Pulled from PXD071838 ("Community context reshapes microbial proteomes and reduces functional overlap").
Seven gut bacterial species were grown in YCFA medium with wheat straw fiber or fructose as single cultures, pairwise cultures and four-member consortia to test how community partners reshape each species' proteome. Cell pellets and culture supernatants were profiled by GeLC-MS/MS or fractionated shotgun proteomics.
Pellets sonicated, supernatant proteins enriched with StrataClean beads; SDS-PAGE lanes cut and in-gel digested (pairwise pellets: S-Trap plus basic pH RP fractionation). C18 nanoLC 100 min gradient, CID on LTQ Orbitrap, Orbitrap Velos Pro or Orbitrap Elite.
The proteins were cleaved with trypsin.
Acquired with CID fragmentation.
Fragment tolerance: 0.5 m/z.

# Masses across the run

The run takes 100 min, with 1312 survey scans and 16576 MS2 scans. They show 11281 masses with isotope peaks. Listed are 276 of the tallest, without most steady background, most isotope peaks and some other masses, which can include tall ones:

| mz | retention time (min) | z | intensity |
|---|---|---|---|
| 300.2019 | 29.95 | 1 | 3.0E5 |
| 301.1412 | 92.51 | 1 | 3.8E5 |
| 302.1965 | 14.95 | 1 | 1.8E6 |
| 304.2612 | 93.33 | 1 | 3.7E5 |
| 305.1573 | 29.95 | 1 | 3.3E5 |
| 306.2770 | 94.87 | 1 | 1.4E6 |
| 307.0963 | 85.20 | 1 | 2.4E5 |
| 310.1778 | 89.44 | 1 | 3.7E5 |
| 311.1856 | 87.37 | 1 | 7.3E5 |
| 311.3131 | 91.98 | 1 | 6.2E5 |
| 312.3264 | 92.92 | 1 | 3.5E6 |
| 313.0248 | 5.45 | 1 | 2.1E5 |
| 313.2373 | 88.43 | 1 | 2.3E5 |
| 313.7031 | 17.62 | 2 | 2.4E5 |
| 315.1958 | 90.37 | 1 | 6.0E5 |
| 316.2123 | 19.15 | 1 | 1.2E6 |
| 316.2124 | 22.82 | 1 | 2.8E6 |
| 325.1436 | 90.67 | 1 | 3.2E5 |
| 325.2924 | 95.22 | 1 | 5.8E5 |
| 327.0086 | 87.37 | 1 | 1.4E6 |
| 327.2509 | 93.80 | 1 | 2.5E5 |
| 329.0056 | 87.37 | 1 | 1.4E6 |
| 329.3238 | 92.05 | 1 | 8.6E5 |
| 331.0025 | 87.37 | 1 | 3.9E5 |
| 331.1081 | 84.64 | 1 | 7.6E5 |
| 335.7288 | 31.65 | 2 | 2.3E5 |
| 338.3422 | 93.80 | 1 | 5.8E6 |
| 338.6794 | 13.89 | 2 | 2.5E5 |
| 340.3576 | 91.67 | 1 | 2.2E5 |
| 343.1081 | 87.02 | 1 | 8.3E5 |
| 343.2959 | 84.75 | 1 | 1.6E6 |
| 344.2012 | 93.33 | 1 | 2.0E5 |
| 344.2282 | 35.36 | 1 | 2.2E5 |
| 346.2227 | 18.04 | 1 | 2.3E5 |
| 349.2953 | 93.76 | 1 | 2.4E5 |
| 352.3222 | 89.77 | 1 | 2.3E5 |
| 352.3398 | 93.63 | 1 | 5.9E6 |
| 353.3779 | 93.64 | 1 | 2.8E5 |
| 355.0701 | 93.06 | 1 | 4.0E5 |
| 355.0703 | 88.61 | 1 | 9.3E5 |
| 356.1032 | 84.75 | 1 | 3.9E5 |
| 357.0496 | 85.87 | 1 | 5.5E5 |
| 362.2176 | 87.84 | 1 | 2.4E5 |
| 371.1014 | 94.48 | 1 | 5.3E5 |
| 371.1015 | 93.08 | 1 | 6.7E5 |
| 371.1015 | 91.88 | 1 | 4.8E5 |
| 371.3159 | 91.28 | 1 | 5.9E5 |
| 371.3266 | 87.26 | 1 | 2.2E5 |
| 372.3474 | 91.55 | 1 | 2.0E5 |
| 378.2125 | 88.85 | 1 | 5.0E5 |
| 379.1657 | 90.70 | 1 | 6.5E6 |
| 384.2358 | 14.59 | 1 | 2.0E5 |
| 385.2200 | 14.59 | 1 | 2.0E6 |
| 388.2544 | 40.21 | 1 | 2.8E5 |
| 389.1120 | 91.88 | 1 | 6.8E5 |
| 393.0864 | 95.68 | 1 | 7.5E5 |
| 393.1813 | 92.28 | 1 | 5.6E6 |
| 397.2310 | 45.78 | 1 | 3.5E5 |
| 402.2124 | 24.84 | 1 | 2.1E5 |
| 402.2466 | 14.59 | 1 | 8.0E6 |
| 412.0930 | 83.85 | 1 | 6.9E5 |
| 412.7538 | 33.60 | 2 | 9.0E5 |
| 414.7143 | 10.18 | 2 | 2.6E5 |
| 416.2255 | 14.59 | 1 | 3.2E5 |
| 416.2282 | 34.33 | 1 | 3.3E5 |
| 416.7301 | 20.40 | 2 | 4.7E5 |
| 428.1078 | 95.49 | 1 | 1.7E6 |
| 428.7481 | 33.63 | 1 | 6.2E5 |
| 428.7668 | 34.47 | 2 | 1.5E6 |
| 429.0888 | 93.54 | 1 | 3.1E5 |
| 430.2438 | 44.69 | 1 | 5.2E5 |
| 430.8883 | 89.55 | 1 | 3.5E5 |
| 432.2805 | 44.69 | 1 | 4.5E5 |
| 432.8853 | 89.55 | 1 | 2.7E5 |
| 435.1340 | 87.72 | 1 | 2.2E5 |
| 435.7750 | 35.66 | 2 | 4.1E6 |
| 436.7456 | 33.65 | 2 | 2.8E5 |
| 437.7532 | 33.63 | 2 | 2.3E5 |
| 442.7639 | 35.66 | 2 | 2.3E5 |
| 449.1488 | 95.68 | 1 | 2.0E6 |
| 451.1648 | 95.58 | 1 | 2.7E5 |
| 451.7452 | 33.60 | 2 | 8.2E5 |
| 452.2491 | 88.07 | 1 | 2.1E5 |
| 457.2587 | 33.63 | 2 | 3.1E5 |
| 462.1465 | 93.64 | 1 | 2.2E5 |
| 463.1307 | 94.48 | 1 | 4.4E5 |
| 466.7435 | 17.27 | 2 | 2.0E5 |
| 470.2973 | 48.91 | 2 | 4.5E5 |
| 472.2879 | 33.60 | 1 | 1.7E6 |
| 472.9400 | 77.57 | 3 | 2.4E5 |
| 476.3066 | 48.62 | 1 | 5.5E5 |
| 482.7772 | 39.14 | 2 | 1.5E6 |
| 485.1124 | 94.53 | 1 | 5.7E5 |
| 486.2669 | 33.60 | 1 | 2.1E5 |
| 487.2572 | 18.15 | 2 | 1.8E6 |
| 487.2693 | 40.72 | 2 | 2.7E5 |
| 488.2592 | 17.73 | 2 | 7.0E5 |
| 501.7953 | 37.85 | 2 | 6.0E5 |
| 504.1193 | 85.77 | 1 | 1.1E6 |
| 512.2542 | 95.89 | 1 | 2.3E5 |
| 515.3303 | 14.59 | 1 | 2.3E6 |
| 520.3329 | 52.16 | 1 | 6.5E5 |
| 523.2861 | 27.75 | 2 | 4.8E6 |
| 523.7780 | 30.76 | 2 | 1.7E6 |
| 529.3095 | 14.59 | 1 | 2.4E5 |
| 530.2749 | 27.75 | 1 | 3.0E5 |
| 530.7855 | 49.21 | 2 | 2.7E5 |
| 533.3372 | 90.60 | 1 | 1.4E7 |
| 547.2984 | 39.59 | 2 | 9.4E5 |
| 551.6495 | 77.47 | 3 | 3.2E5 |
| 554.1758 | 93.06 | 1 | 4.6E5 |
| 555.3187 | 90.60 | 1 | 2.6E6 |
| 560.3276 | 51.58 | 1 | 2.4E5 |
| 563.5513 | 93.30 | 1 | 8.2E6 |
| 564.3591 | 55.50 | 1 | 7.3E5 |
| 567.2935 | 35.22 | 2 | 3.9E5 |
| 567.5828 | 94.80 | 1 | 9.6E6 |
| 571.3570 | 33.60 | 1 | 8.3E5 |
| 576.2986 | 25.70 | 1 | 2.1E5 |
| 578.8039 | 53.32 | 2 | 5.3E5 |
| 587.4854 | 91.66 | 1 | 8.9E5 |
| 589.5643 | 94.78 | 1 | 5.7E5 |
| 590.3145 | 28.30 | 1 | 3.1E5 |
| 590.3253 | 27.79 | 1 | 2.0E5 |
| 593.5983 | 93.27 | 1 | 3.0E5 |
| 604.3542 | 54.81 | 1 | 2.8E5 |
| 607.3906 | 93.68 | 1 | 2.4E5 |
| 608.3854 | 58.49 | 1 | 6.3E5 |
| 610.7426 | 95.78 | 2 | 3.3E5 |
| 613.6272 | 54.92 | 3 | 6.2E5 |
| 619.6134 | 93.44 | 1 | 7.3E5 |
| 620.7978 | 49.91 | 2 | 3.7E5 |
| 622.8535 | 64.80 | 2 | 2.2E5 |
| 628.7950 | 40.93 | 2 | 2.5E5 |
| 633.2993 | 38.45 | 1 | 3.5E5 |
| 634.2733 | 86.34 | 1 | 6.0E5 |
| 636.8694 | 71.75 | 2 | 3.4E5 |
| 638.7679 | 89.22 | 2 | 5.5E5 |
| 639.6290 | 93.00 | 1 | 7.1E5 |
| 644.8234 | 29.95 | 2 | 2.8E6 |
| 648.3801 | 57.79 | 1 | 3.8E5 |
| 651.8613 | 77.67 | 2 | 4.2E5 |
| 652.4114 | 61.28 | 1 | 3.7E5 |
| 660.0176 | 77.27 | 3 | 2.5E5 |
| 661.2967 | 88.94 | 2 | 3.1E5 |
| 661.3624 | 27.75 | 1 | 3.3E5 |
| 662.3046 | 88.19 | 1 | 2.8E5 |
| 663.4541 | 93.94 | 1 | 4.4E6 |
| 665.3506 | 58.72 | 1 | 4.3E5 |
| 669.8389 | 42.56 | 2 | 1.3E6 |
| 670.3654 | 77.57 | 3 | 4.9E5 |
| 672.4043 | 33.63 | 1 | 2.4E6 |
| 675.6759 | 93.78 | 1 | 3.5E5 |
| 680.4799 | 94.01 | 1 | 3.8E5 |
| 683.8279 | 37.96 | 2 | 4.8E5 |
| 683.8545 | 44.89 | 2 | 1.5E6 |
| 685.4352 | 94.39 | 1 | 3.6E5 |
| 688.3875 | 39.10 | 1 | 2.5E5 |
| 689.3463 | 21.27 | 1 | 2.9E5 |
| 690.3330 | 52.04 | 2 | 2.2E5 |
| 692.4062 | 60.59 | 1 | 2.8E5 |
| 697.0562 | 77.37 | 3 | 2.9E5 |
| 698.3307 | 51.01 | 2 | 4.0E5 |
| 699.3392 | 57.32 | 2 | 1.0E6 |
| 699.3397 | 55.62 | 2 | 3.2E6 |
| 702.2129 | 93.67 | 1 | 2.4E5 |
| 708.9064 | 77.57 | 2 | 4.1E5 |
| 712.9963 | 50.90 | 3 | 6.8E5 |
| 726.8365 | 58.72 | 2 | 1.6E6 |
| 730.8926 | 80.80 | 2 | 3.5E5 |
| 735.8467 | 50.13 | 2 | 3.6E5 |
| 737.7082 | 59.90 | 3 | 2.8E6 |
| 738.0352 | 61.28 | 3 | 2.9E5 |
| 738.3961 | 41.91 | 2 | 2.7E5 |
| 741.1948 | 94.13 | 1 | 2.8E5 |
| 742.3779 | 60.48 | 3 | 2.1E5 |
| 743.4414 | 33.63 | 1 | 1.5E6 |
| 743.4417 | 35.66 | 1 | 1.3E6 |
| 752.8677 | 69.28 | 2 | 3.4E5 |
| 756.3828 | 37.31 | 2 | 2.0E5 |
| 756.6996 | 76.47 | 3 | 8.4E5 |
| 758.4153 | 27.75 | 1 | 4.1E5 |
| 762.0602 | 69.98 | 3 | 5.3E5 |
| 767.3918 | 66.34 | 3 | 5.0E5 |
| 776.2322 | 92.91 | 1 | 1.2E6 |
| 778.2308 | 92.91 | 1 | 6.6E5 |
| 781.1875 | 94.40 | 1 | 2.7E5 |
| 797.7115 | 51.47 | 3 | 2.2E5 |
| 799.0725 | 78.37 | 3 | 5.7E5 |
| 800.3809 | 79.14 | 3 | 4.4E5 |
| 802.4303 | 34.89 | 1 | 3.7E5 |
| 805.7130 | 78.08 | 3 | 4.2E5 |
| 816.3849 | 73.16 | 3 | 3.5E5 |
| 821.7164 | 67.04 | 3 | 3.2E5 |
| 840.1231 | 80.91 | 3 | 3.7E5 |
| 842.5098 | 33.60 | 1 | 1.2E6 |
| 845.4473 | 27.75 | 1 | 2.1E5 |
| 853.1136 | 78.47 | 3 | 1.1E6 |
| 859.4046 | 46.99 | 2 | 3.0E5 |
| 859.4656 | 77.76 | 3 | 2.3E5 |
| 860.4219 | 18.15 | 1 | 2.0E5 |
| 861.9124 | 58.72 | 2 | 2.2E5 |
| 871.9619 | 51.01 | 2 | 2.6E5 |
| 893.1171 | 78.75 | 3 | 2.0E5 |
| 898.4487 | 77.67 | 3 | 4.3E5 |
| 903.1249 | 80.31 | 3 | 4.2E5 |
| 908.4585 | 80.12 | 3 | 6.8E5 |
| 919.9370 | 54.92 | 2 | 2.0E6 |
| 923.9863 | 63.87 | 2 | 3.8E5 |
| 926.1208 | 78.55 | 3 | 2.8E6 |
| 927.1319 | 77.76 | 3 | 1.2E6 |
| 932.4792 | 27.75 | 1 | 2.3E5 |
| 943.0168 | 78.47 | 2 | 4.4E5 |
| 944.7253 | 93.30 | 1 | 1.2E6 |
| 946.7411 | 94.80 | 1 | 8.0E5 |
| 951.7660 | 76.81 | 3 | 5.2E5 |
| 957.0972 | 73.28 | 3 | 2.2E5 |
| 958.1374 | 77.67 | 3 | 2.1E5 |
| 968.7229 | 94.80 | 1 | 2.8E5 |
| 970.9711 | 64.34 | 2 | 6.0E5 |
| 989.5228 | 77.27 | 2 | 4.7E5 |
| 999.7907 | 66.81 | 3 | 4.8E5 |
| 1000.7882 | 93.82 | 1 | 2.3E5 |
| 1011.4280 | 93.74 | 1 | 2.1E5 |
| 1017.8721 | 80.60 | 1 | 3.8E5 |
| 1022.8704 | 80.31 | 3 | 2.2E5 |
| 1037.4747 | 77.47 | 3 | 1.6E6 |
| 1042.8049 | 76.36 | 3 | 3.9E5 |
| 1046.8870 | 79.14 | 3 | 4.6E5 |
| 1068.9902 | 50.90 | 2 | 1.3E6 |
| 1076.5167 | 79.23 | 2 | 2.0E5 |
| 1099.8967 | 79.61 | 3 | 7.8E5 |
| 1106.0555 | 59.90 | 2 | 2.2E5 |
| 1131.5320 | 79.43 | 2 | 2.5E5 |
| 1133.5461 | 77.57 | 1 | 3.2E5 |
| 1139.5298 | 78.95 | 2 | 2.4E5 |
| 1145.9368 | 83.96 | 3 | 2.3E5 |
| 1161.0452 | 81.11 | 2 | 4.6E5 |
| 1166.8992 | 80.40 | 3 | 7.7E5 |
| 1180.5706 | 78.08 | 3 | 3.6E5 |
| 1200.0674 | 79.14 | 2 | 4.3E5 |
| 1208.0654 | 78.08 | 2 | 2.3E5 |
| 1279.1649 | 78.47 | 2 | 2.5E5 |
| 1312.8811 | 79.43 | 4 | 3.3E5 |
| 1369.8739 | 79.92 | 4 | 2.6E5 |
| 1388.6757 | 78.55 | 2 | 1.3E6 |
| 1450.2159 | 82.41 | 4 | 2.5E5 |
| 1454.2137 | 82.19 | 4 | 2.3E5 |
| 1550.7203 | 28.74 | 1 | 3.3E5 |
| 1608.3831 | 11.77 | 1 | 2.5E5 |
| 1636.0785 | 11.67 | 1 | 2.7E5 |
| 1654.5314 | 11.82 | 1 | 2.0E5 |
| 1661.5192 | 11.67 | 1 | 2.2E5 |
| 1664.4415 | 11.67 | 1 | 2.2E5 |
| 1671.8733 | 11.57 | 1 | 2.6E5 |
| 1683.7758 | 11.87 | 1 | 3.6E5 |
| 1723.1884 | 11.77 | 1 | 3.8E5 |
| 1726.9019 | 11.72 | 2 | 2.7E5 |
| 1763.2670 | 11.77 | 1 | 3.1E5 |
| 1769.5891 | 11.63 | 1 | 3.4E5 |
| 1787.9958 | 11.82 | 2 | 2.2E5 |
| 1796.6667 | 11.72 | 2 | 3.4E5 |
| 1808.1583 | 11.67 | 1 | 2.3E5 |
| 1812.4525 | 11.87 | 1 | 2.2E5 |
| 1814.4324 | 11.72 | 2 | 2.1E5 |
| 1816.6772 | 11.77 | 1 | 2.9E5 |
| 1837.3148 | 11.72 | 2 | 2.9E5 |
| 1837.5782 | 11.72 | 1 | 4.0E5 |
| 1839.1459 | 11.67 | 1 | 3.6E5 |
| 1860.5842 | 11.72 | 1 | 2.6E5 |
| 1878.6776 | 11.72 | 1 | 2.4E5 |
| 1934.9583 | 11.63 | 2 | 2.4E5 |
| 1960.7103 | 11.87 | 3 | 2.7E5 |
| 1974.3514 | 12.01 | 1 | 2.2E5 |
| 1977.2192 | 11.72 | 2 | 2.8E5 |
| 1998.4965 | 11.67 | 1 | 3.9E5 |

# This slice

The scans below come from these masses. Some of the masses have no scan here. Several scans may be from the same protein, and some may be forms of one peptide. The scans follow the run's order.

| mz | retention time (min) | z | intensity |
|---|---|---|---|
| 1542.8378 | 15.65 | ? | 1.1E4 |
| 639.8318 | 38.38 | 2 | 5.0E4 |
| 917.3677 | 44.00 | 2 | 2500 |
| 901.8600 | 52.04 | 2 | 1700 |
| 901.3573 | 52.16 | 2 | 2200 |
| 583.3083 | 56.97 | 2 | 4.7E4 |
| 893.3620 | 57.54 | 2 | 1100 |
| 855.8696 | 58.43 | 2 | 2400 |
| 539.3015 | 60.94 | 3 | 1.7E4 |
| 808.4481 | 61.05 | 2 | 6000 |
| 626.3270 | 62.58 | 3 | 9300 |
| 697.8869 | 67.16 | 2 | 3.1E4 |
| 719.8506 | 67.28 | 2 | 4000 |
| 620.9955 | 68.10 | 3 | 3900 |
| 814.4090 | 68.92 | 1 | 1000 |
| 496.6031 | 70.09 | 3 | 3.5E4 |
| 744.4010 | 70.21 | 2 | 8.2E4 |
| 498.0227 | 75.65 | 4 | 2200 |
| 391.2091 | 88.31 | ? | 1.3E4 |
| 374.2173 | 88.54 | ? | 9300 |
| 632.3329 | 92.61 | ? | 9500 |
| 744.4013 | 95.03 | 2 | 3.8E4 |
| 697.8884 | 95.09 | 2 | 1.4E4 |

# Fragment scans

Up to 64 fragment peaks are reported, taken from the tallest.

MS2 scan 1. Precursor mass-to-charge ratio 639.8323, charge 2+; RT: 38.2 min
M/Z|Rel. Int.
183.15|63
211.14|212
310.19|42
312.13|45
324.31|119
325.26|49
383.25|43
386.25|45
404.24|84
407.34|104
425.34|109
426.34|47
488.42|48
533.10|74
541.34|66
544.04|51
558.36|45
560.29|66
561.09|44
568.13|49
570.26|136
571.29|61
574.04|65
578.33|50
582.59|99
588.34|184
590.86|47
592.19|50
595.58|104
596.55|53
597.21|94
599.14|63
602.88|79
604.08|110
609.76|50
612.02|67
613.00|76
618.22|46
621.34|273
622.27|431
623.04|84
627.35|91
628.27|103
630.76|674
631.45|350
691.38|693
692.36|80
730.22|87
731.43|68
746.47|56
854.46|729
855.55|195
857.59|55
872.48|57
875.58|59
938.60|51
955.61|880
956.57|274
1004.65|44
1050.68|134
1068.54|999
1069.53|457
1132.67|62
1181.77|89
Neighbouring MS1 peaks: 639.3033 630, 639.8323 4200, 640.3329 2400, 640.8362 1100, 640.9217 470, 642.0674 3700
Proposed peptide: no reliable match

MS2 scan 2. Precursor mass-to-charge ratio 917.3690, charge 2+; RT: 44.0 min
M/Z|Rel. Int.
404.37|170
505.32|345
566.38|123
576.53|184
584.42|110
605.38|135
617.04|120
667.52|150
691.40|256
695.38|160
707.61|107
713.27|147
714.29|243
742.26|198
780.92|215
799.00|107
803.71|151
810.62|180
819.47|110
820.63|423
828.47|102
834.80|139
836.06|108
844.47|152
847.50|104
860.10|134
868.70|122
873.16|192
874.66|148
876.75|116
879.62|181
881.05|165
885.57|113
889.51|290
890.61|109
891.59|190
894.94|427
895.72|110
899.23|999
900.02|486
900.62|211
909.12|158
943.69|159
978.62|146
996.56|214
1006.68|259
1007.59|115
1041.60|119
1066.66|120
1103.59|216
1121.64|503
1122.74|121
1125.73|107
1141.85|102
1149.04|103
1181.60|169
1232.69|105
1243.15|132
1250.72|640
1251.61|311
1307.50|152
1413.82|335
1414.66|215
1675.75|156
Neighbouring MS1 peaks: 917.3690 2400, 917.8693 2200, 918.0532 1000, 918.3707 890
Proposed peptide: SADFYEDDAEDATAADK [0.99]
Annotation: y4 at 404.37, y5 at 505.32, y6 at 576.53, y7 at 691.40, y8 at 820.63, y9 at 891.59, y10 at 1006.68, y11 at 1121.64, y12 at 1250.72, y13 at 1413.82, y13^2 at 707.61, y14^2 at 780.92, y15 at 1675.75, b5 at 584.42, b6 at 713.27, b7 at 828.47, b8 at 943.69, y11-18 at 1103.59, y12-18 at 1232.69, b5-18 at 566.38, b6-18 at 695.38, b7-18 at 810.62, b9-18 at 996.56, b10-18 at 1125.73, y10 iso1 at 1007.59, y11 iso1 at 1122.74, y12 iso1 at 1251.61, y13 iso1 at 1414.66

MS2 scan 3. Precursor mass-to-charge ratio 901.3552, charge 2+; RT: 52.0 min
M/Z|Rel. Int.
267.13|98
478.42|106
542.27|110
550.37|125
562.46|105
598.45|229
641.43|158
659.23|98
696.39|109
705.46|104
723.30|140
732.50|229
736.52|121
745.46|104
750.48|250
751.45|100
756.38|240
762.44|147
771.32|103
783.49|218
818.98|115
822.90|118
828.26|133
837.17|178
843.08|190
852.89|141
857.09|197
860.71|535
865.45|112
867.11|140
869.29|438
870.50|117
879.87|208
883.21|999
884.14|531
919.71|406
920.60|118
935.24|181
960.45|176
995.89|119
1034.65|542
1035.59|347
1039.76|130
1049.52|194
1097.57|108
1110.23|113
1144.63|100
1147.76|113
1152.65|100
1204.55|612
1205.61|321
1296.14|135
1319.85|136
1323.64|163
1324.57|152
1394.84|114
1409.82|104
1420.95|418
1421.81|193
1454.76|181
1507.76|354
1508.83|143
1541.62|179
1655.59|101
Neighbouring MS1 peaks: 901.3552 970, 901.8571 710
Proposed peptide: M[Oxidation]FSTDGIDYDYSEDK [0.99]
Annotation: y4 at 478.42, y5 at 641.43, y6 at 756.38, y7 at 919.71, y8 at 1034.65, y9 at 1147.76, y10 at 1204.55, y11 at 1319.85, y12 at 1420.95, y13 at 1507.76, y14^2 at 828.26, b5 at 598.45, b14 at 1655.59, b7-18 at 750.48, b8-18 at 865.45, a2 at 267.13, b7-18 iso1 at 751.45, y7 iso1 at 920.60, y8 iso1 at 1035.59, y10 iso1 at 1205.61, y12 iso1 at 1421.81, y13 iso1 at 1508.83

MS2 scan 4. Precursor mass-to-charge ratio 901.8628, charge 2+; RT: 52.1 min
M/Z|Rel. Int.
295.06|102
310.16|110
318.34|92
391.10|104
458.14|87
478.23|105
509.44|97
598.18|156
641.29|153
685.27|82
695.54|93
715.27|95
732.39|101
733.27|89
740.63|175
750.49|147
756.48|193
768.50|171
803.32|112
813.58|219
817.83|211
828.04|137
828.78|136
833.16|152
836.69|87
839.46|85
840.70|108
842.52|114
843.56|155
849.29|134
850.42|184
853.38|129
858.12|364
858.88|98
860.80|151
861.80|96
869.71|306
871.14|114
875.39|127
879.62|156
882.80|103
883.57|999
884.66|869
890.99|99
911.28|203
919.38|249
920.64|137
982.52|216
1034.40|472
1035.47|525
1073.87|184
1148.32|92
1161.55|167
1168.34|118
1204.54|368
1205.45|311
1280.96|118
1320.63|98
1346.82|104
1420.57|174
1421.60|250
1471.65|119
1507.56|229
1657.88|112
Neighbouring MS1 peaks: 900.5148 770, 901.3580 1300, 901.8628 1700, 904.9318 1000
Proposed peptide: M[Oxidation]FSTDGIDYDYSEDK with an M+1 precursor [0.99]
Annotation: y3 at 391.10, y4 at 478.23, y5 at 641.29, y6 at 756.48, y7 at 919.38, y8 at 1034.40, y10 at 1204.54, y12 at 1420.57, y13 at 1507.56, y14^2 at 828.04, b2 at 295.06, b5 at 598.18, b7 at 768.50, b8 at 883.57, b10 at 1161.55, y10 iso1 at 1205.45

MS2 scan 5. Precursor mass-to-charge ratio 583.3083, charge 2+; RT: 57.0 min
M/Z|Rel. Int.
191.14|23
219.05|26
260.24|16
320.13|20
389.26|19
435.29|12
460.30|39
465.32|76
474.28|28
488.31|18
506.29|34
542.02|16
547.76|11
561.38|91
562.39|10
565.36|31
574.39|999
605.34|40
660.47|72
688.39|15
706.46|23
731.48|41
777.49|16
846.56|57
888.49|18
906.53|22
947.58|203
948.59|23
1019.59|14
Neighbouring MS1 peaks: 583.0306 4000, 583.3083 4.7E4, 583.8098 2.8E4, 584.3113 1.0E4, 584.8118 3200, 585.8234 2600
Proposed peptide: AFTDAVTAELK [0.99]
Annotation: y2 at 260.24, y3 at 389.26, y4 at 460.30, y5 at 561.38, y6 at 660.47, y7 at 731.48, y8 at 846.56, y9 at 947.58, y9^2 at 474.28, b2 at 219.05, b3 at 320.13, b4 at 435.29, b5 at 506.29, b6 at 605.34, b7 at 706.46, b8 at 777.49, b9 at 906.53, b10 at 1019.59, y9-18^2 at 465.32, b5-18 at 488.31, b7-18 at 688.39, b9-18 at 888.49, a2 at 191.14, prec-18^2 at 574.39, y5 iso1 at 562.39, y9 iso1 at 948.59

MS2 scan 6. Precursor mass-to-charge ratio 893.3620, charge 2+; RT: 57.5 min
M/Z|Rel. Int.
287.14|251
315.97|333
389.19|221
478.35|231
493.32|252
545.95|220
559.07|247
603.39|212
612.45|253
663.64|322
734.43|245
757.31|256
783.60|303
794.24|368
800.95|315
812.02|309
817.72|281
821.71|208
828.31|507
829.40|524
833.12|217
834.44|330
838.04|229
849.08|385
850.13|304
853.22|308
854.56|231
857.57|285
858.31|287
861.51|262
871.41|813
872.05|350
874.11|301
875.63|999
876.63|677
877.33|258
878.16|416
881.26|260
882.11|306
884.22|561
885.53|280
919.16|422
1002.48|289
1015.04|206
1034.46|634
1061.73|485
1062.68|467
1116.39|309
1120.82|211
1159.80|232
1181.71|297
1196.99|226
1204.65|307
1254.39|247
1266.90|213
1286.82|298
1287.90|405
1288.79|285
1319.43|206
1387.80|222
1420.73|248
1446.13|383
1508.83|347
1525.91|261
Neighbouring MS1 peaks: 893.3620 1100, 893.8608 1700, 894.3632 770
Against scan 3, this peptide measures about 15.99 Da lighter. Shared peaks include that scan's y4, y8, y10, y11, y12 and y14^2.
Proposed peptide: MFSTDGIDYDYSEDK [0.90]
Annotation: y4 at 478.35, y7 at 919.16, y8 at 1034.46, y10 at 1204.65, y11 at 1319.43, y12 at 1420.73, y14^2 at 828.31, b7-18 at 734.43, a9 at 1002.48, prec-18^2 at 884.22

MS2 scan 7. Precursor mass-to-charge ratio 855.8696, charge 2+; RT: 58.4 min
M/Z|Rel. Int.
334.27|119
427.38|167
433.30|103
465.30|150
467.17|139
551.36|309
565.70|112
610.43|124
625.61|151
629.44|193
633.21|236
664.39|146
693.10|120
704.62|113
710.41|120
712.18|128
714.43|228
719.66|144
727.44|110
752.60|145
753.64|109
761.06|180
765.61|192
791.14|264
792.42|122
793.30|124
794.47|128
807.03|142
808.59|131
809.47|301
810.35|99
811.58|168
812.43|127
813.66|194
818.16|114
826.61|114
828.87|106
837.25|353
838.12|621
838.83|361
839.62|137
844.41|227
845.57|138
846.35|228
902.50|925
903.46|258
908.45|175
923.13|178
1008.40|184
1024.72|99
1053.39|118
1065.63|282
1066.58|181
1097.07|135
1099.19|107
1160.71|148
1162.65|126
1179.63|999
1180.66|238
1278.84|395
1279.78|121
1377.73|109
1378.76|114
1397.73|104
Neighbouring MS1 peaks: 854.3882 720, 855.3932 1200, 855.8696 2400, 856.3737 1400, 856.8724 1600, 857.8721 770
Proposed peptide: GFEVVNYGMYSSDDK [0.99]
Annotation: y5 at 551.36, y6 at 714.43, y8 at 902.50, y9 at 1065.63, y10 at 1179.63, y11 at 1278.84, y12 at 1377.73, b3 at 334.27, b4 at 433.30, b7 at 809.47, b10 at 1160.71, b6-17 at 629.44, b7-17 at 792.42, b7 iso1 at 810.35, y8 iso1 at 903.46, y9 iso1 at 1066.58, y10 iso1 at 1180.66, y11 iso1 at 1279.78, y12 iso1 at 1378.76

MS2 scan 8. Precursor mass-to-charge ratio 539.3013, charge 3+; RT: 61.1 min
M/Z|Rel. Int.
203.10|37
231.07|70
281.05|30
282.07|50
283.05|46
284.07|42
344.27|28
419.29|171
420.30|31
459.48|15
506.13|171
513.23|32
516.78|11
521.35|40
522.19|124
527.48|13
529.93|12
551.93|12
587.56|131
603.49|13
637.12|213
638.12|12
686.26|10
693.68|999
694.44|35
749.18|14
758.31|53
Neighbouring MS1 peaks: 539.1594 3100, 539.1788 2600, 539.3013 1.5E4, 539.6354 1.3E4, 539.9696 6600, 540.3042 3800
Proposed peptide: TELVAAIAEDAGLSKK [0.99]
Annotation: y12^2 at 587.56, y13^2 at 637.12, y14^2 at 693.68, y15^2 at 758.31, b2 at 231.07, a2 at 203.10

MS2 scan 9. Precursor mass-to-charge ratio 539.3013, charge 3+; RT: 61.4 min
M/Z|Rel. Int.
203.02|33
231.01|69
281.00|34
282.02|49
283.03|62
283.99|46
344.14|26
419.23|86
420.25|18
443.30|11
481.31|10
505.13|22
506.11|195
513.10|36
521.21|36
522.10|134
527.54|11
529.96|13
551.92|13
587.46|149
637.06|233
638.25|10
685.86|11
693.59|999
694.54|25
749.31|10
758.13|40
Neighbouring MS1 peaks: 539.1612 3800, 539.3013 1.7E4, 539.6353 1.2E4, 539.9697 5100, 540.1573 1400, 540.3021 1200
The same precursor as scan 8 and at about the same time. Shared peaks include that scan's b2, y12^2, y13^2, y14^2 and y15^2.
Proposed peptide: TELVAAIAEDAGLSKK [0.90]
Annotation: y12^2 at 587.46, y13^2 at 637.06, y14^2 at 693.59, y15^2 at 758.13, y15^3 at 506.11, b2 at 231.01, a2 at 203.02

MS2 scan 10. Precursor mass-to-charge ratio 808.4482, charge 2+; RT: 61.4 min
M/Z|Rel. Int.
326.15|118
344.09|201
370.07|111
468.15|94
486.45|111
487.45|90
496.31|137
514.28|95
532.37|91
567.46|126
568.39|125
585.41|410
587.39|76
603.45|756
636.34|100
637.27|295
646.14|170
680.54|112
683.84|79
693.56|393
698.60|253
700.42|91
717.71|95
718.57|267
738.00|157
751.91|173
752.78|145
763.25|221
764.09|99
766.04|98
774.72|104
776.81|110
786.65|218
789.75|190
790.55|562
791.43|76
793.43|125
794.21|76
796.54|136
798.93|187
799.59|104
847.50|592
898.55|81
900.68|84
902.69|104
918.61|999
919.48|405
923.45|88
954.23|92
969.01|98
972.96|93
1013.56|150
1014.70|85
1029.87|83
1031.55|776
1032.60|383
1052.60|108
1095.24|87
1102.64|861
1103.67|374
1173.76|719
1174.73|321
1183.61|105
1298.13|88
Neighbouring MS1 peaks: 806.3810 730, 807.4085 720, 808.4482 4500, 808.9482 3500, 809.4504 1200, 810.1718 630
Proposed peptide: TELVAAIAEDAGLSKK [0.99]
Annotation: y5 at 532.37, y6 at 603.45, y7 at 718.57, y8 at 847.50, y9 at 918.61, y10 at 1031.55, y11 at 1102.64, y12 at 1173.76, y12^2 at 587.39, y14^2 at 693.56, b5 at 514.28, b6 at 585.41, b7 at 698.60, b9 at 898.55, b10 at 1013.56, y7-18 at 700.42, b3-18 at 326.15, b5-18 at 496.31, b6-18 at 567.46, b7-18 at 680.54, a5 at 486.45, prec-18^2 at 799.59, y9 iso1 at 919.48, b10 iso1 at 1014.70, y10 iso1 at 1032.60, y11 iso1 at 1103.67, y12 iso1 at 1174.73

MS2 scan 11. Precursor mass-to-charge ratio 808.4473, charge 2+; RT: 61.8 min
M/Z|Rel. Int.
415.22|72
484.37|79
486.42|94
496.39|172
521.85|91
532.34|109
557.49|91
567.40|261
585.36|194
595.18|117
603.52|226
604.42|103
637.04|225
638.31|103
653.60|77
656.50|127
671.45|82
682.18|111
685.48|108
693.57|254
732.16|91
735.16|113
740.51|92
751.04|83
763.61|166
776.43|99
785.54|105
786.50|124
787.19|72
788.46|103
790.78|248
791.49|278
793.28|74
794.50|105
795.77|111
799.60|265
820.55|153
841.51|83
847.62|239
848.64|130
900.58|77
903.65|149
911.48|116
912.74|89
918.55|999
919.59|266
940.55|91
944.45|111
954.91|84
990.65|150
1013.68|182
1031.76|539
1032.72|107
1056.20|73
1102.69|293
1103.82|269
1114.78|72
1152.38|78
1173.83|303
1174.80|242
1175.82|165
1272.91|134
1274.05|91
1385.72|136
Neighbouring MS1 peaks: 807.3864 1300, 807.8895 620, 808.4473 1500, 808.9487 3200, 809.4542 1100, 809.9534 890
The same precursor as scan 10 and at about the same time. Recurring here: that scan's y5, y6, y8, y9, y10, y11, y12 and y14^2.
Proposed peptide: TELVAAIAEDAGLSKK [0.99]
Annotation: y5 at 532.34, y6 at 603.52, y8 at 847.62, y9 at 918.55, y10 at 1031.76, y11 at 1102.69, y12 at 1173.83, y13 at 1272.91, y13^2 at 637.04, y14^2 at 693.57, b6 at 585.36, b10 at 1013.68, y9-18 at 900.58, b5-18 at 496.39, b6-18 at 567.40, a5 at 486.42, a6 at 557.49, prec-18^2 at 799.60, y6 iso1 at 604.42, y8 iso1 at 848.64, y9 iso1 at 919.59, y10 iso1 at 1032.72, y12 iso1 at 1174.80, y13 iso1 at 1274.05

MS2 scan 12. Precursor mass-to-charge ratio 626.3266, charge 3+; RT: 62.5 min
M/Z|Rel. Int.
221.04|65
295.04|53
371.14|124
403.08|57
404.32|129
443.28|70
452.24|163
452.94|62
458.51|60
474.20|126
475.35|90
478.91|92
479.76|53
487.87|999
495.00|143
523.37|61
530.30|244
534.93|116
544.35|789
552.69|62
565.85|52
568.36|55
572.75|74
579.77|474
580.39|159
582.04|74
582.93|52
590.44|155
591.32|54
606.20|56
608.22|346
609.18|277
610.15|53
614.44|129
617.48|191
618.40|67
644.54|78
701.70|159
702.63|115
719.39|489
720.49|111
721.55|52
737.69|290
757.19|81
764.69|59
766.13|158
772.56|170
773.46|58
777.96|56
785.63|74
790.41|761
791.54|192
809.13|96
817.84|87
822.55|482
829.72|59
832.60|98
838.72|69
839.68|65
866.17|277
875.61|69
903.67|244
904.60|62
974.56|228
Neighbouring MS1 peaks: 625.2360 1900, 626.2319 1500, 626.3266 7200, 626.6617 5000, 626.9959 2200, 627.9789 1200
Proposed peptide: M[Oxidation]NKTELVAAIAEDAGLSK [0.99]
Annotation: y4 at 404.32, y5 at 475.35, y6 at 590.44, y7 at 719.39, y8 at 790.41, y11^2 at 523.37, b7 at 832.60, b10^2 at 544.35, b11^2 at 579.77, b12^2 at 644.54, b14^2 at 737.69, b15^2 at 766.13, b16^2 at 822.55, b17^2 at 866.17, b4-17 at 474.20, y9^2 or b8^2 at 452.24, b9-18^2 or y10-18^2 at 478.91, y10^2 or b9^2 at 487.87, y9 or b8 at 903.67, y10 or b9 at 974.56, y6 iso1 at 591.32, y7 iso1 at 720.49, y8 iso1 at 791.54

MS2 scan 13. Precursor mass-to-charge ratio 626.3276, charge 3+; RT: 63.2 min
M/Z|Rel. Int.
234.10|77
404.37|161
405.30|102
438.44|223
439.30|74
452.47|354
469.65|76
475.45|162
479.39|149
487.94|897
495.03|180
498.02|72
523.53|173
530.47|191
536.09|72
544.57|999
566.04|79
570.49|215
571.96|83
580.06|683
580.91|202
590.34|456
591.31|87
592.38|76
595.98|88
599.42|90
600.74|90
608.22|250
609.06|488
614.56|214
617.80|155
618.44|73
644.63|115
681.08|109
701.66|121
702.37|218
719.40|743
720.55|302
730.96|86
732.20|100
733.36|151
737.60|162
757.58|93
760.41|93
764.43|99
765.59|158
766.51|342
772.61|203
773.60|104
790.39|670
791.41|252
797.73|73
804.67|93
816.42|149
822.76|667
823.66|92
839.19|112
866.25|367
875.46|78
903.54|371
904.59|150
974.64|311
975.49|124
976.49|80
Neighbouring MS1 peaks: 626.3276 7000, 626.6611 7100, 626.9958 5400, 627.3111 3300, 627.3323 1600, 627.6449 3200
The same precursor as scan 12. Shared peaks include scan 12's b16^2, b17^2, y4, y5, y6, y7, y8 and y11^2.
Proposed peptide: M[Oxidation]NKTELVAAIAEDAGLSK [0.99]
Annotation: y4 at 404.37, y5 at 475.45, y6 at 590.34, y7 at 719.40, y8 at 790.39, y11^2 at 523.53, b6 at 733.36, b10^2 at 544.57, b11^2 at 580.06, b12^2 at 644.63, b14^2 at 737.60, b16^2 at 822.76, b17^2 at 866.25, a8 at 875.46, y9^2 or b8^2 at 452.47, y10^2 or b9^2 at 487.94, y9 or b8 at 903.54, y10 or b9 at 974.64, y6 iso1 at 591.31, y7 iso1 at 720.55, y8 iso1 at 791.41

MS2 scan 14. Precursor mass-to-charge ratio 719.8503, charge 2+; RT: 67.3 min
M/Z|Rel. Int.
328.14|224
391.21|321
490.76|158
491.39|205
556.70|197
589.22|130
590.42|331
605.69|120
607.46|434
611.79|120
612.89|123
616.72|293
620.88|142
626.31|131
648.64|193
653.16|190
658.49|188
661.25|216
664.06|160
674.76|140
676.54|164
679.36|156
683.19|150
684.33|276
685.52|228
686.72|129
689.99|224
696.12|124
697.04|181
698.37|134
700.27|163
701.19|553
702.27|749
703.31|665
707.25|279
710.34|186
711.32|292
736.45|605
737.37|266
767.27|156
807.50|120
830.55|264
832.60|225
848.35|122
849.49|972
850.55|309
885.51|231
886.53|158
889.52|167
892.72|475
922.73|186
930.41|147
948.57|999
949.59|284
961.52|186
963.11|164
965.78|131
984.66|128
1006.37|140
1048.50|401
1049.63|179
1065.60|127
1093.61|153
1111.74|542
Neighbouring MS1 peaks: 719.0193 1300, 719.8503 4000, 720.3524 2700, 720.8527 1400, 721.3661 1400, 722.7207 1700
Proposed peptide: DVLYVLEESDEK [0.99]
Annotation: y3 at 391.21, y5 at 607.46, y6 at 736.45, y7 at 849.49, y8 at 948.57, y9 at 1111.74, y10^2 at 612.89, b3 at 328.14, b4 at 491.39, b5 at 590.42, b7 at 832.60, b8 at 961.52, b9 at 1048.50, y9-18 at 1093.61, y6 iso1 at 737.37, y7 iso1 at 850.55, y8 iso1 at 949.59, b9 iso1 at 1049.63

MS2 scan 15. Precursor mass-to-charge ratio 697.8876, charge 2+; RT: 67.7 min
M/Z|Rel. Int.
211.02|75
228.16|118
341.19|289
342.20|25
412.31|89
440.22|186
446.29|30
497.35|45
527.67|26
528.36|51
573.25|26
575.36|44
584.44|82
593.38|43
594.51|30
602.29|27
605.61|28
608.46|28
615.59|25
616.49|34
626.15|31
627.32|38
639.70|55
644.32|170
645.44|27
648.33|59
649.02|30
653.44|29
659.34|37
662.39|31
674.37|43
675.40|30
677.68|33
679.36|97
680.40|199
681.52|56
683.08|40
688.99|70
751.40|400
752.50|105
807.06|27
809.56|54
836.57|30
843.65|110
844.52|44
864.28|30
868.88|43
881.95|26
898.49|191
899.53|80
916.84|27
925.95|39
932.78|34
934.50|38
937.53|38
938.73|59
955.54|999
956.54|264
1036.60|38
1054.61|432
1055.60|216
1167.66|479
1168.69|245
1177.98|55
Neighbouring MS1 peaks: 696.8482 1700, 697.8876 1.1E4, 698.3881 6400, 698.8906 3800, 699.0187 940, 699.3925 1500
Proposed peptide: VQLVGFGTFEVAK [0.99]
Annotation: y4 at 446.29, y5 at 593.38, y7 at 751.40, y8 at 898.49, y9 at 955.54, y10 at 1054.61, y11 at 1167.66, y11^2 at 584.44, y12^2 at 648.33, b2 at 228.16, b3 at 341.19, b4 at 440.22, b5 at 497.35, b6 at 644.32, y9-18 at 937.53, y10-18 at 1036.60, b6-17 at 627.32, a4 at 412.31, prec-18^2 at 688.99, b6 iso1 at 645.44, y7 iso1 at 752.50, y8 iso1 at 899.53, y9 iso1 at 956.54, y10 iso1 at 1055.60, y11 iso1 at 1168.69

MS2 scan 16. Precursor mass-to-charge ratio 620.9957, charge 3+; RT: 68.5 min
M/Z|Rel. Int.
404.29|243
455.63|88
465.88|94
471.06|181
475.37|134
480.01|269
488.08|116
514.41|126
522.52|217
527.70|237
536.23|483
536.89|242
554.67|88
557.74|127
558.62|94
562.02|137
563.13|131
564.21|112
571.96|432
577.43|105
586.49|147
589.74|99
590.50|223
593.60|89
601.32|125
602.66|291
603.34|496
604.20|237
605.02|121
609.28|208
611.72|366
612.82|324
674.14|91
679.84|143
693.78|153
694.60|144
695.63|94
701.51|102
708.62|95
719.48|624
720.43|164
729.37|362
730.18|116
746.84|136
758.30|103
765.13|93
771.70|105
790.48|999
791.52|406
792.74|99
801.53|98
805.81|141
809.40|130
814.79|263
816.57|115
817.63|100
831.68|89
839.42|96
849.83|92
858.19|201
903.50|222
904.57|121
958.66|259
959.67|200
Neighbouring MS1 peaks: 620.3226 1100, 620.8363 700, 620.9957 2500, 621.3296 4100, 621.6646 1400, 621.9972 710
Compared with scan 12, the neutral mass is about 15.99 Da lighter. Recurring here: that scan's y4, y6, y7 and y8. Moved by the same mass, divided by the ion's charge: scan 12's b7 to 816.57, b10^2 to 536.23, b11^2 to 571.96, b14^2 to 729.37, b15^2 to 758.30.
Proposed peptide: MNKTELVAAIAEDAGLSK [0.99]
Annotation: y4 at 404.29, y6 at 590.50, y7 at 719.48, y8 at 790.48, y9 at 903.50, y10^2 at 488.08, b7 at 816.57, b9 at 958.66, b9^2 at 480.01, b10^2 at 536.23, b11^2 at 571.96, b14^2 at 729.37, b15^2 at 758.30, b16^2 at 814.79, b17^2 at 858.19, y5 or b4 at 475.37, y7 iso1 at 720.43, y8 iso1 at 791.52, y9 iso1 at 904.57, b9 iso1 at 959.67

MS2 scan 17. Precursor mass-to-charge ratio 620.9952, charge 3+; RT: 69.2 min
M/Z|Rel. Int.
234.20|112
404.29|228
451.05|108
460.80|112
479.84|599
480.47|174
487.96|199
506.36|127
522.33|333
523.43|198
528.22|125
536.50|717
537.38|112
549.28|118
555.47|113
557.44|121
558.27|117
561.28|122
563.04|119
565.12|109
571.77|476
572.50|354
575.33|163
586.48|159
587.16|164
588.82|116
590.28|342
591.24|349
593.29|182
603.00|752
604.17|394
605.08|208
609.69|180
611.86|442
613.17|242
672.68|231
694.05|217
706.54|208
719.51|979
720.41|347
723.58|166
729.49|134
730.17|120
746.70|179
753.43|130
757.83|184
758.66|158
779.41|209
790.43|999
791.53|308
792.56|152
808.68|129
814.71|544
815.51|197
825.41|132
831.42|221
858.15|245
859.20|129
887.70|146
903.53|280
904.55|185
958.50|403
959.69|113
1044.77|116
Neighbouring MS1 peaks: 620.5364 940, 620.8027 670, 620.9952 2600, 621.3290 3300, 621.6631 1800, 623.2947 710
The same precursor as scan 16. Recurring here: scan 16's b16^2, b17^2, y4, y6, y7, y8, y9 and y10^2.
Proposed peptide: MNKTELVAAIAEDAGLSK [0.99]
Annotation: y2 at 234.20, y4 at 404.29, y6 at 590.28, y7 at 719.51, y8 at 790.43, y9 at 903.53, y10^2 at 487.96, y16^2 at 808.68, b9 at 958.50, b9^2 at 479.84, b10^2 at 536.50, b11^2 at 571.77, b14^2 at 729.49, b15^2 at 757.83, b16^2 at 814.71, b17^2 at 858.15, y14^2 or b13^2 at 694.05, y7 iso1 at 720.41, y8 iso1 at 791.53, y9 iso1 at 904.55, b9 iso1 at 959.69

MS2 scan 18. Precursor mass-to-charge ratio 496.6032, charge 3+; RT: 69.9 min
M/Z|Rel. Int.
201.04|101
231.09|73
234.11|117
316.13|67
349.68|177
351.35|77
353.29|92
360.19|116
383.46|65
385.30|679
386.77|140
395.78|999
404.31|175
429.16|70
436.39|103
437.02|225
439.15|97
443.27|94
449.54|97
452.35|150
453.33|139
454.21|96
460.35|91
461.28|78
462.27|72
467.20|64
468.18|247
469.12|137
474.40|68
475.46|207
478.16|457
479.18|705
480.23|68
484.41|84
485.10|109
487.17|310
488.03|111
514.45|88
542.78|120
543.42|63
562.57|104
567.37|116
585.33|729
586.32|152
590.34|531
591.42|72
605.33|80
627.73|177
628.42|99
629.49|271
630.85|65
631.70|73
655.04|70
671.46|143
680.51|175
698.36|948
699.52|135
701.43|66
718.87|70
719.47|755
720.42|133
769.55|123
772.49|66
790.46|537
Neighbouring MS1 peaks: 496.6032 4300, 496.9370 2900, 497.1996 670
Compared with scan 11, the neutral mass is about 128.09 Da lighter. Recurring here: that scan's b6. Shifted by that mass, divided by the ion's charge: that scan's y5 to 404.31 (y4 here), y6 to 475.46 (y5 here), y8 to 719.47 (y7 here), y9 to 790.46 (y8 here), y14^2 to 629.49 (y13^2 here).
Proposed peptide: TELVAAIAEDAGLSK [0.99]
Annotation: y2 at 234.11, y4 at 404.31, y5 at 475.46, y6 at 590.34, y7 at 719.47, y7^2 at 360.19, y8 at 790.46, y8^2 at 395.78, y9^2 at 452.35, y13^2 at 629.49, b2 at 231.09, b4 at 443.27, b6 at 585.33, b7 at 698.36, b7^2 at 349.68, b8 at 769.55, b8^2 at 385.30, b11^2 at 542.78, b14^2 at 671.46, y7-18 at 701.43, y7-18^2 at 351.35, y8-18 at 772.49, b6-18 at 567.37, b5 or y11-18^2 at 514.45, b6 iso1 at 586.32, y6 iso1 at 591.42, b7 iso1 at 699.52, y7 iso1 at 720.42

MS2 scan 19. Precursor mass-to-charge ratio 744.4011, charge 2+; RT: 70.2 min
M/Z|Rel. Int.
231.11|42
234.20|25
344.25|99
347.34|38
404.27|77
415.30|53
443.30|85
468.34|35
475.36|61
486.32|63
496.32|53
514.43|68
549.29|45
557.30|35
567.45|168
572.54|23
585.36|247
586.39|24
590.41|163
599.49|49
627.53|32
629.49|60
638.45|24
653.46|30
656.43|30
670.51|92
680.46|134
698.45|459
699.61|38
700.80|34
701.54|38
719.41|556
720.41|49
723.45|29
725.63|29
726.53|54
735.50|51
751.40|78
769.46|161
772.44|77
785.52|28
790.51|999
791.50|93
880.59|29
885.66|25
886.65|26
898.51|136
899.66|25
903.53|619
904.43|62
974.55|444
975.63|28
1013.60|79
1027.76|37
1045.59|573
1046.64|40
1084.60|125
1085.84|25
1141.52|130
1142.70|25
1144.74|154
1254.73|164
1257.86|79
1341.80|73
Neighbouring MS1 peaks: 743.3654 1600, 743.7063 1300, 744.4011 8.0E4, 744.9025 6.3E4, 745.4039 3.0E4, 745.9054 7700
The same neutral mass as scan 18, in a different charge state and at about the same time. Recurring here: that scan's b8, y2, y4, y5, y6, y7, y8 and y13^2.
Proposed peptide: TELVAAIAEDAGLSK [0.99]
Annotation: y2 at 234.20, y3 at 347.34, y4 at 404.27, y5 at 475.36, y6 at 590.41, y7 at 719.41, y8 at 790.51, y9 at 903.53, y10 at 974.55, y11 at 1045.59, y12 at 1144.74, y13 at 1257.86, y13^2 at 629.49, b2 at 231.11, b3 at 344.25, b4 at 443.30, b6 at 585.36, b7 at 698.45, b8 at 769.46, b9 at 898.51, b10 at 1013.60, b11 at 1084.60, b12 at 1141.52, b13 at 1254.73, b14 at 1341.80, y8-18 at 772.44, b5-18 at 496.32, b6-18 at 567.45, b7-18 at 680.46, b8-18 at 751.40, b9-18 at 880.59, a4 at 415.30, a5 at 486.32, a6 at 557.30, a7 at 670.51, prec-18^2 at 735.50, b6 iso1 at 586.39, b7 iso1 at 699.61, y7 iso1 at 720.41, y8 iso1 at 791.50, b9 iso1 at 899.66, y9 iso1 at 904.43, y10 iso1 at 975.63, y11 iso1 at 1046.64, b12 iso1 at 1142.70

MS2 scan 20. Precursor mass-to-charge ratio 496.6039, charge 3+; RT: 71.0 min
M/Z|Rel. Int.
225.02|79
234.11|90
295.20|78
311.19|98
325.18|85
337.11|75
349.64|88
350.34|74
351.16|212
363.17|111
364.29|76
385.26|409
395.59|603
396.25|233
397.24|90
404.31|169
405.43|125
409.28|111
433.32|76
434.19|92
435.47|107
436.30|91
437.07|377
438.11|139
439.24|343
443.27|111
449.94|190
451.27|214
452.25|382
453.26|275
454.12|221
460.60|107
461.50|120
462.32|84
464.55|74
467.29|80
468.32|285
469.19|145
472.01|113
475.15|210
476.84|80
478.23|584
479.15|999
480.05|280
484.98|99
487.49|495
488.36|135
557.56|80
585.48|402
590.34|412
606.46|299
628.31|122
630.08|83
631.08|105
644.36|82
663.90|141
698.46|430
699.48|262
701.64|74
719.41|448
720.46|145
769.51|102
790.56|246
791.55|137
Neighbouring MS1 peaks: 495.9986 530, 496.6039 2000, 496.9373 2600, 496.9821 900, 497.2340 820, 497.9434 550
The same precursor as scan 18. The peaks in common include that scan's b8, b8^2, y2, y4, y6, y7, y8^2 and y9^2.
Proposed peptide: TELVAAIAEDAGLSK [0.99]
Annotation: y2 at 234.11, y4 at 404.31, y6 at 590.34, y7 at 719.41, y8^2 at 395.59, y9^2 at 452.25, b4 at 443.27, b6 at 585.48, b7 at 698.46, b8 at 769.51, b8^2 at 385.26, b9^2 at 449.94, y7 iso1 at 720.46

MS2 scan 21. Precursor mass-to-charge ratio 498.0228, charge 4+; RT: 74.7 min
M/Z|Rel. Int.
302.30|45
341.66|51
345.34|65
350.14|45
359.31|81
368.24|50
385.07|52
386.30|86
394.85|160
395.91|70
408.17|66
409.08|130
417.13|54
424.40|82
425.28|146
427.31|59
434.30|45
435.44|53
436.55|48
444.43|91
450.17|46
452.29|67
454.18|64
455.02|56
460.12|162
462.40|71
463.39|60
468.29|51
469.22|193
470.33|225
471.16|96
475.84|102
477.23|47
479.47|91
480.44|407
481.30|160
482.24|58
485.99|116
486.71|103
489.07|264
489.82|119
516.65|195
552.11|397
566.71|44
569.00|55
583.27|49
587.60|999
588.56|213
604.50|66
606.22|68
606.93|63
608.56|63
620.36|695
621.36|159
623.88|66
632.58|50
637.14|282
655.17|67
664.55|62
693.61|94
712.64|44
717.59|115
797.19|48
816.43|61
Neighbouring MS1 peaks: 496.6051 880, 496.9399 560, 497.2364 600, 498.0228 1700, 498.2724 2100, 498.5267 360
Against scan 8, this peptide measures about 373.18 Da heavier. Shared peaks include that scan's y12^2, y13^2 and y14^2.
Proposed peptide: MNKTELVAAIAEDAGLSKK [0.99]
Annotation: y8^2 at 424.40, y9^2 at 460.12, y10^2 at 516.65, y11^2 at 552.11, y12^2 at 587.60, y13^2 at 637.14, y14^2 at 693.61, y18^3 at 620.36, b6^2 at 359.31, b7 at 816.43, b8^2 at 444.43

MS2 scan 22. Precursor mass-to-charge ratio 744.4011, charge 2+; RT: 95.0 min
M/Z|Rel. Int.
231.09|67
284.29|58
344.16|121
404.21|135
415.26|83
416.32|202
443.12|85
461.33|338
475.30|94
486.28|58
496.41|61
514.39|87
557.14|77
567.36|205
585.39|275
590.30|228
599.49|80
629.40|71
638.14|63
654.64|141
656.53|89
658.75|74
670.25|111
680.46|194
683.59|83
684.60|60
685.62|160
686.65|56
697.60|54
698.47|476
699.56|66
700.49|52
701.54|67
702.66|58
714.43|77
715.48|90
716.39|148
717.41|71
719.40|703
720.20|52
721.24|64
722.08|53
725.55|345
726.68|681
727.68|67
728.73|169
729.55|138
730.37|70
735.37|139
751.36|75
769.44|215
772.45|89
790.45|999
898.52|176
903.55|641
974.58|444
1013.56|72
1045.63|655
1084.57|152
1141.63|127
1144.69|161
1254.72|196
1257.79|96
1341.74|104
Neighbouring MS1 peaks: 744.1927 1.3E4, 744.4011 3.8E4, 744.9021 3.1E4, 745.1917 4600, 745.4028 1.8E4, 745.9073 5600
Same precursor as scan 19, but 25 min later. Recurring here: scan 19's y7, y8, y9, y10, y11, y12, y13 and y13^2.
Proposed peptide: TELVAAIAEDAGLSK [0.99]
Annotation: y4 at 404.21, y5 at 475.30, y6 at 590.30, y7 at 719.40, y8 at 790.45, y9 at 903.55, y10 at 974.58, y11 at 1045.63, y12 at 1144.69, y13 at 1257.79, y13^2 at 629.40, b2 at 231.09, b3 at 344.16, b5 at 514.39, b6 at 585.39, b7 at 698.47, b8 at 769.44, b9 at 898.52, b10 at 1013.56, b11 at 1084.57, b12 at 1141.63, b13 at 1254.72, b14 at 1341.74, y7-18 at 701.54, y8-18 at 772.45, b5-18 at 496.41, b6-18 at 567.36, b7-18 at 680.46, b8-18 at 751.36, a4 at 415.26, a5 at 486.28, prec-18^2 at 735.37, b7 iso1 at 699.56, y7 iso1 at 720.20

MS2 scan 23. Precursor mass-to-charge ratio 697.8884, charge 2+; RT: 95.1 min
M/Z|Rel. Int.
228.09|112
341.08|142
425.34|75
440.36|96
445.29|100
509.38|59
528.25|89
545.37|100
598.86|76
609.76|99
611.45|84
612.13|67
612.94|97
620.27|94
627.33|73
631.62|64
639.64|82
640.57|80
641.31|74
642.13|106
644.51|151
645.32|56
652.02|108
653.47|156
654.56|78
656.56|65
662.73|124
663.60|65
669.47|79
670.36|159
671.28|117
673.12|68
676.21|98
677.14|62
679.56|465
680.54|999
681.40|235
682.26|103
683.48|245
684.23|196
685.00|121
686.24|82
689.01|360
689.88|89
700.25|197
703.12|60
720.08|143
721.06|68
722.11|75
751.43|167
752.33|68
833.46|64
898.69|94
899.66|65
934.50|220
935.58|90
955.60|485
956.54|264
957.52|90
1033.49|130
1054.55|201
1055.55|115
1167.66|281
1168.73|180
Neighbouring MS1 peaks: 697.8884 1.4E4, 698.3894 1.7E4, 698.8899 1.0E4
Same precursor as scan 15, but 27 min later. The peaks in common include that scan's b3, b4, b6, y7, y8, y9, y10 and y11.
Proposed peptide: VQLVGFGTFEVAK [0.90]
Annotation: y7 at 751.43, y8 at 898.69, y9 at 955.60, y10 at 1054.55, y11 at 1167.66, b2 at 228.09, b3 at 341.08, b4 at 440.36, b6 at 644.51, b6-17 at 627.33, b7-18 at 683.48, prec-18^2 at 689.01, b6 iso1 at 645.32, y7 iso1 at 752.33, y8 iso1 at 899.66, y9 iso1 at 956.54, y10 iso1 at 1055.55, y11 iso1 at 1168.73

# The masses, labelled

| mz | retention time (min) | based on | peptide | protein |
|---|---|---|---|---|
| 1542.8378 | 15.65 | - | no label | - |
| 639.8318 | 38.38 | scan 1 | no label | - |
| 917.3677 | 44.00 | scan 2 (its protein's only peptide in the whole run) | SADFYEDDAEDATAADK | Uncharacterized conserved protein YqhQ (A0A1M5ZN85) (rests on one peptide) |
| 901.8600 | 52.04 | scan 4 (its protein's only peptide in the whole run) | M[Oxidation]FSTDGIDYDYSEDK with an M+1 precursor | O-Antigen ligase (A0A1M5XV14) (rests on one peptide) |
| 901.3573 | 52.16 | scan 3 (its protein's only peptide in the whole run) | M[Oxidation]FSTDGIDYDYSEDK | O-Antigen ligase (A0A1M5XV14) (rests on one peptide) |
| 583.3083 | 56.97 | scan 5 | AFTDAVTAELK | DNA-binding protein HU-beta (A0A1M5ZYJ4) |
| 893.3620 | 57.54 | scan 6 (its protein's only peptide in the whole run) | MFSTDGIDYDYSEDK | O-Antigen ligase (A0A1M5XV14) (rests on one peptide) |
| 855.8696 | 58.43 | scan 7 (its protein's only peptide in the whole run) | GFEVVNYGMYSSDDK | Ribose 5-phosphate isomerase RpiB (A0A1M5UU88) (rests on one peptide) |
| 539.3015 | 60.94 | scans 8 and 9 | TELVAAIAEDAGLSKK | DNA-binding protein HU-beta (A0A1M5ZYJ4) |
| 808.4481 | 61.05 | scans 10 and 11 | TELVAAIAEDAGLSKK | DNA-binding protein HU-beta (A0A1M5ZYJ4) |
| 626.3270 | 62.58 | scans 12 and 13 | M[Oxidation]NKTELVAAIAEDAGLSK | DNA-binding protein HU-beta (A0A1M5ZYJ4) |
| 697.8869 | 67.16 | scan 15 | VQLVGFGTFEVAK | DNA-binding protein HU-beta (A0A1M5ZYJ4) |
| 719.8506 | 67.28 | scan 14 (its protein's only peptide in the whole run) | DVLYVLEESDEK | WXG100 family type VII secretion target (A0A1M5STE3) (rests on one peptide) |
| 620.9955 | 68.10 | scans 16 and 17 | MNKTELVAAIAEDAGLSK | DNA-binding protein HU-beta (A0A1M5ZYJ4) |
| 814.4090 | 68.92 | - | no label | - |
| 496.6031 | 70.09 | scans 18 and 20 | TELVAAIAEDAGLSK | DNA-binding protein HU-beta (A0A1M5ZYJ4) |
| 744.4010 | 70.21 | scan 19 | TELVAAIAEDAGLSK | DNA-binding protein HU-beta (A0A1M5ZYJ4) |
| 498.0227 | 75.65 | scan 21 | MNKTELVAAIAEDAGLSKK | DNA-binding protein HU-beta (A0A1M5ZYJ4) |
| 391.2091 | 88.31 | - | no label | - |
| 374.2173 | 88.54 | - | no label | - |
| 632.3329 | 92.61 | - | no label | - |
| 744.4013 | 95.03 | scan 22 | TELVAAIAEDAGLSK | DNA-binding protein HU-beta (A0A1M5ZYJ4) |
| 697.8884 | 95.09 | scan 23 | VQLVGFGTFEVAK | DNA-binding protein HU-beta (A0A1M5ZYJ4) |

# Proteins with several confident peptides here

- Scans 5, 8, 9, 10, 11, 12, 13, 15, 16, 17, 18, 19, 20, 21, 22 and 23: 6 peptides of DNA-binding protein HU-beta (SAMN02745229_02834, A0A1M5ZYJ4, Butyrivibrio fibrisolvens). These scans cover residues 1-19, 27-37 and 42-54 of its 92 residues.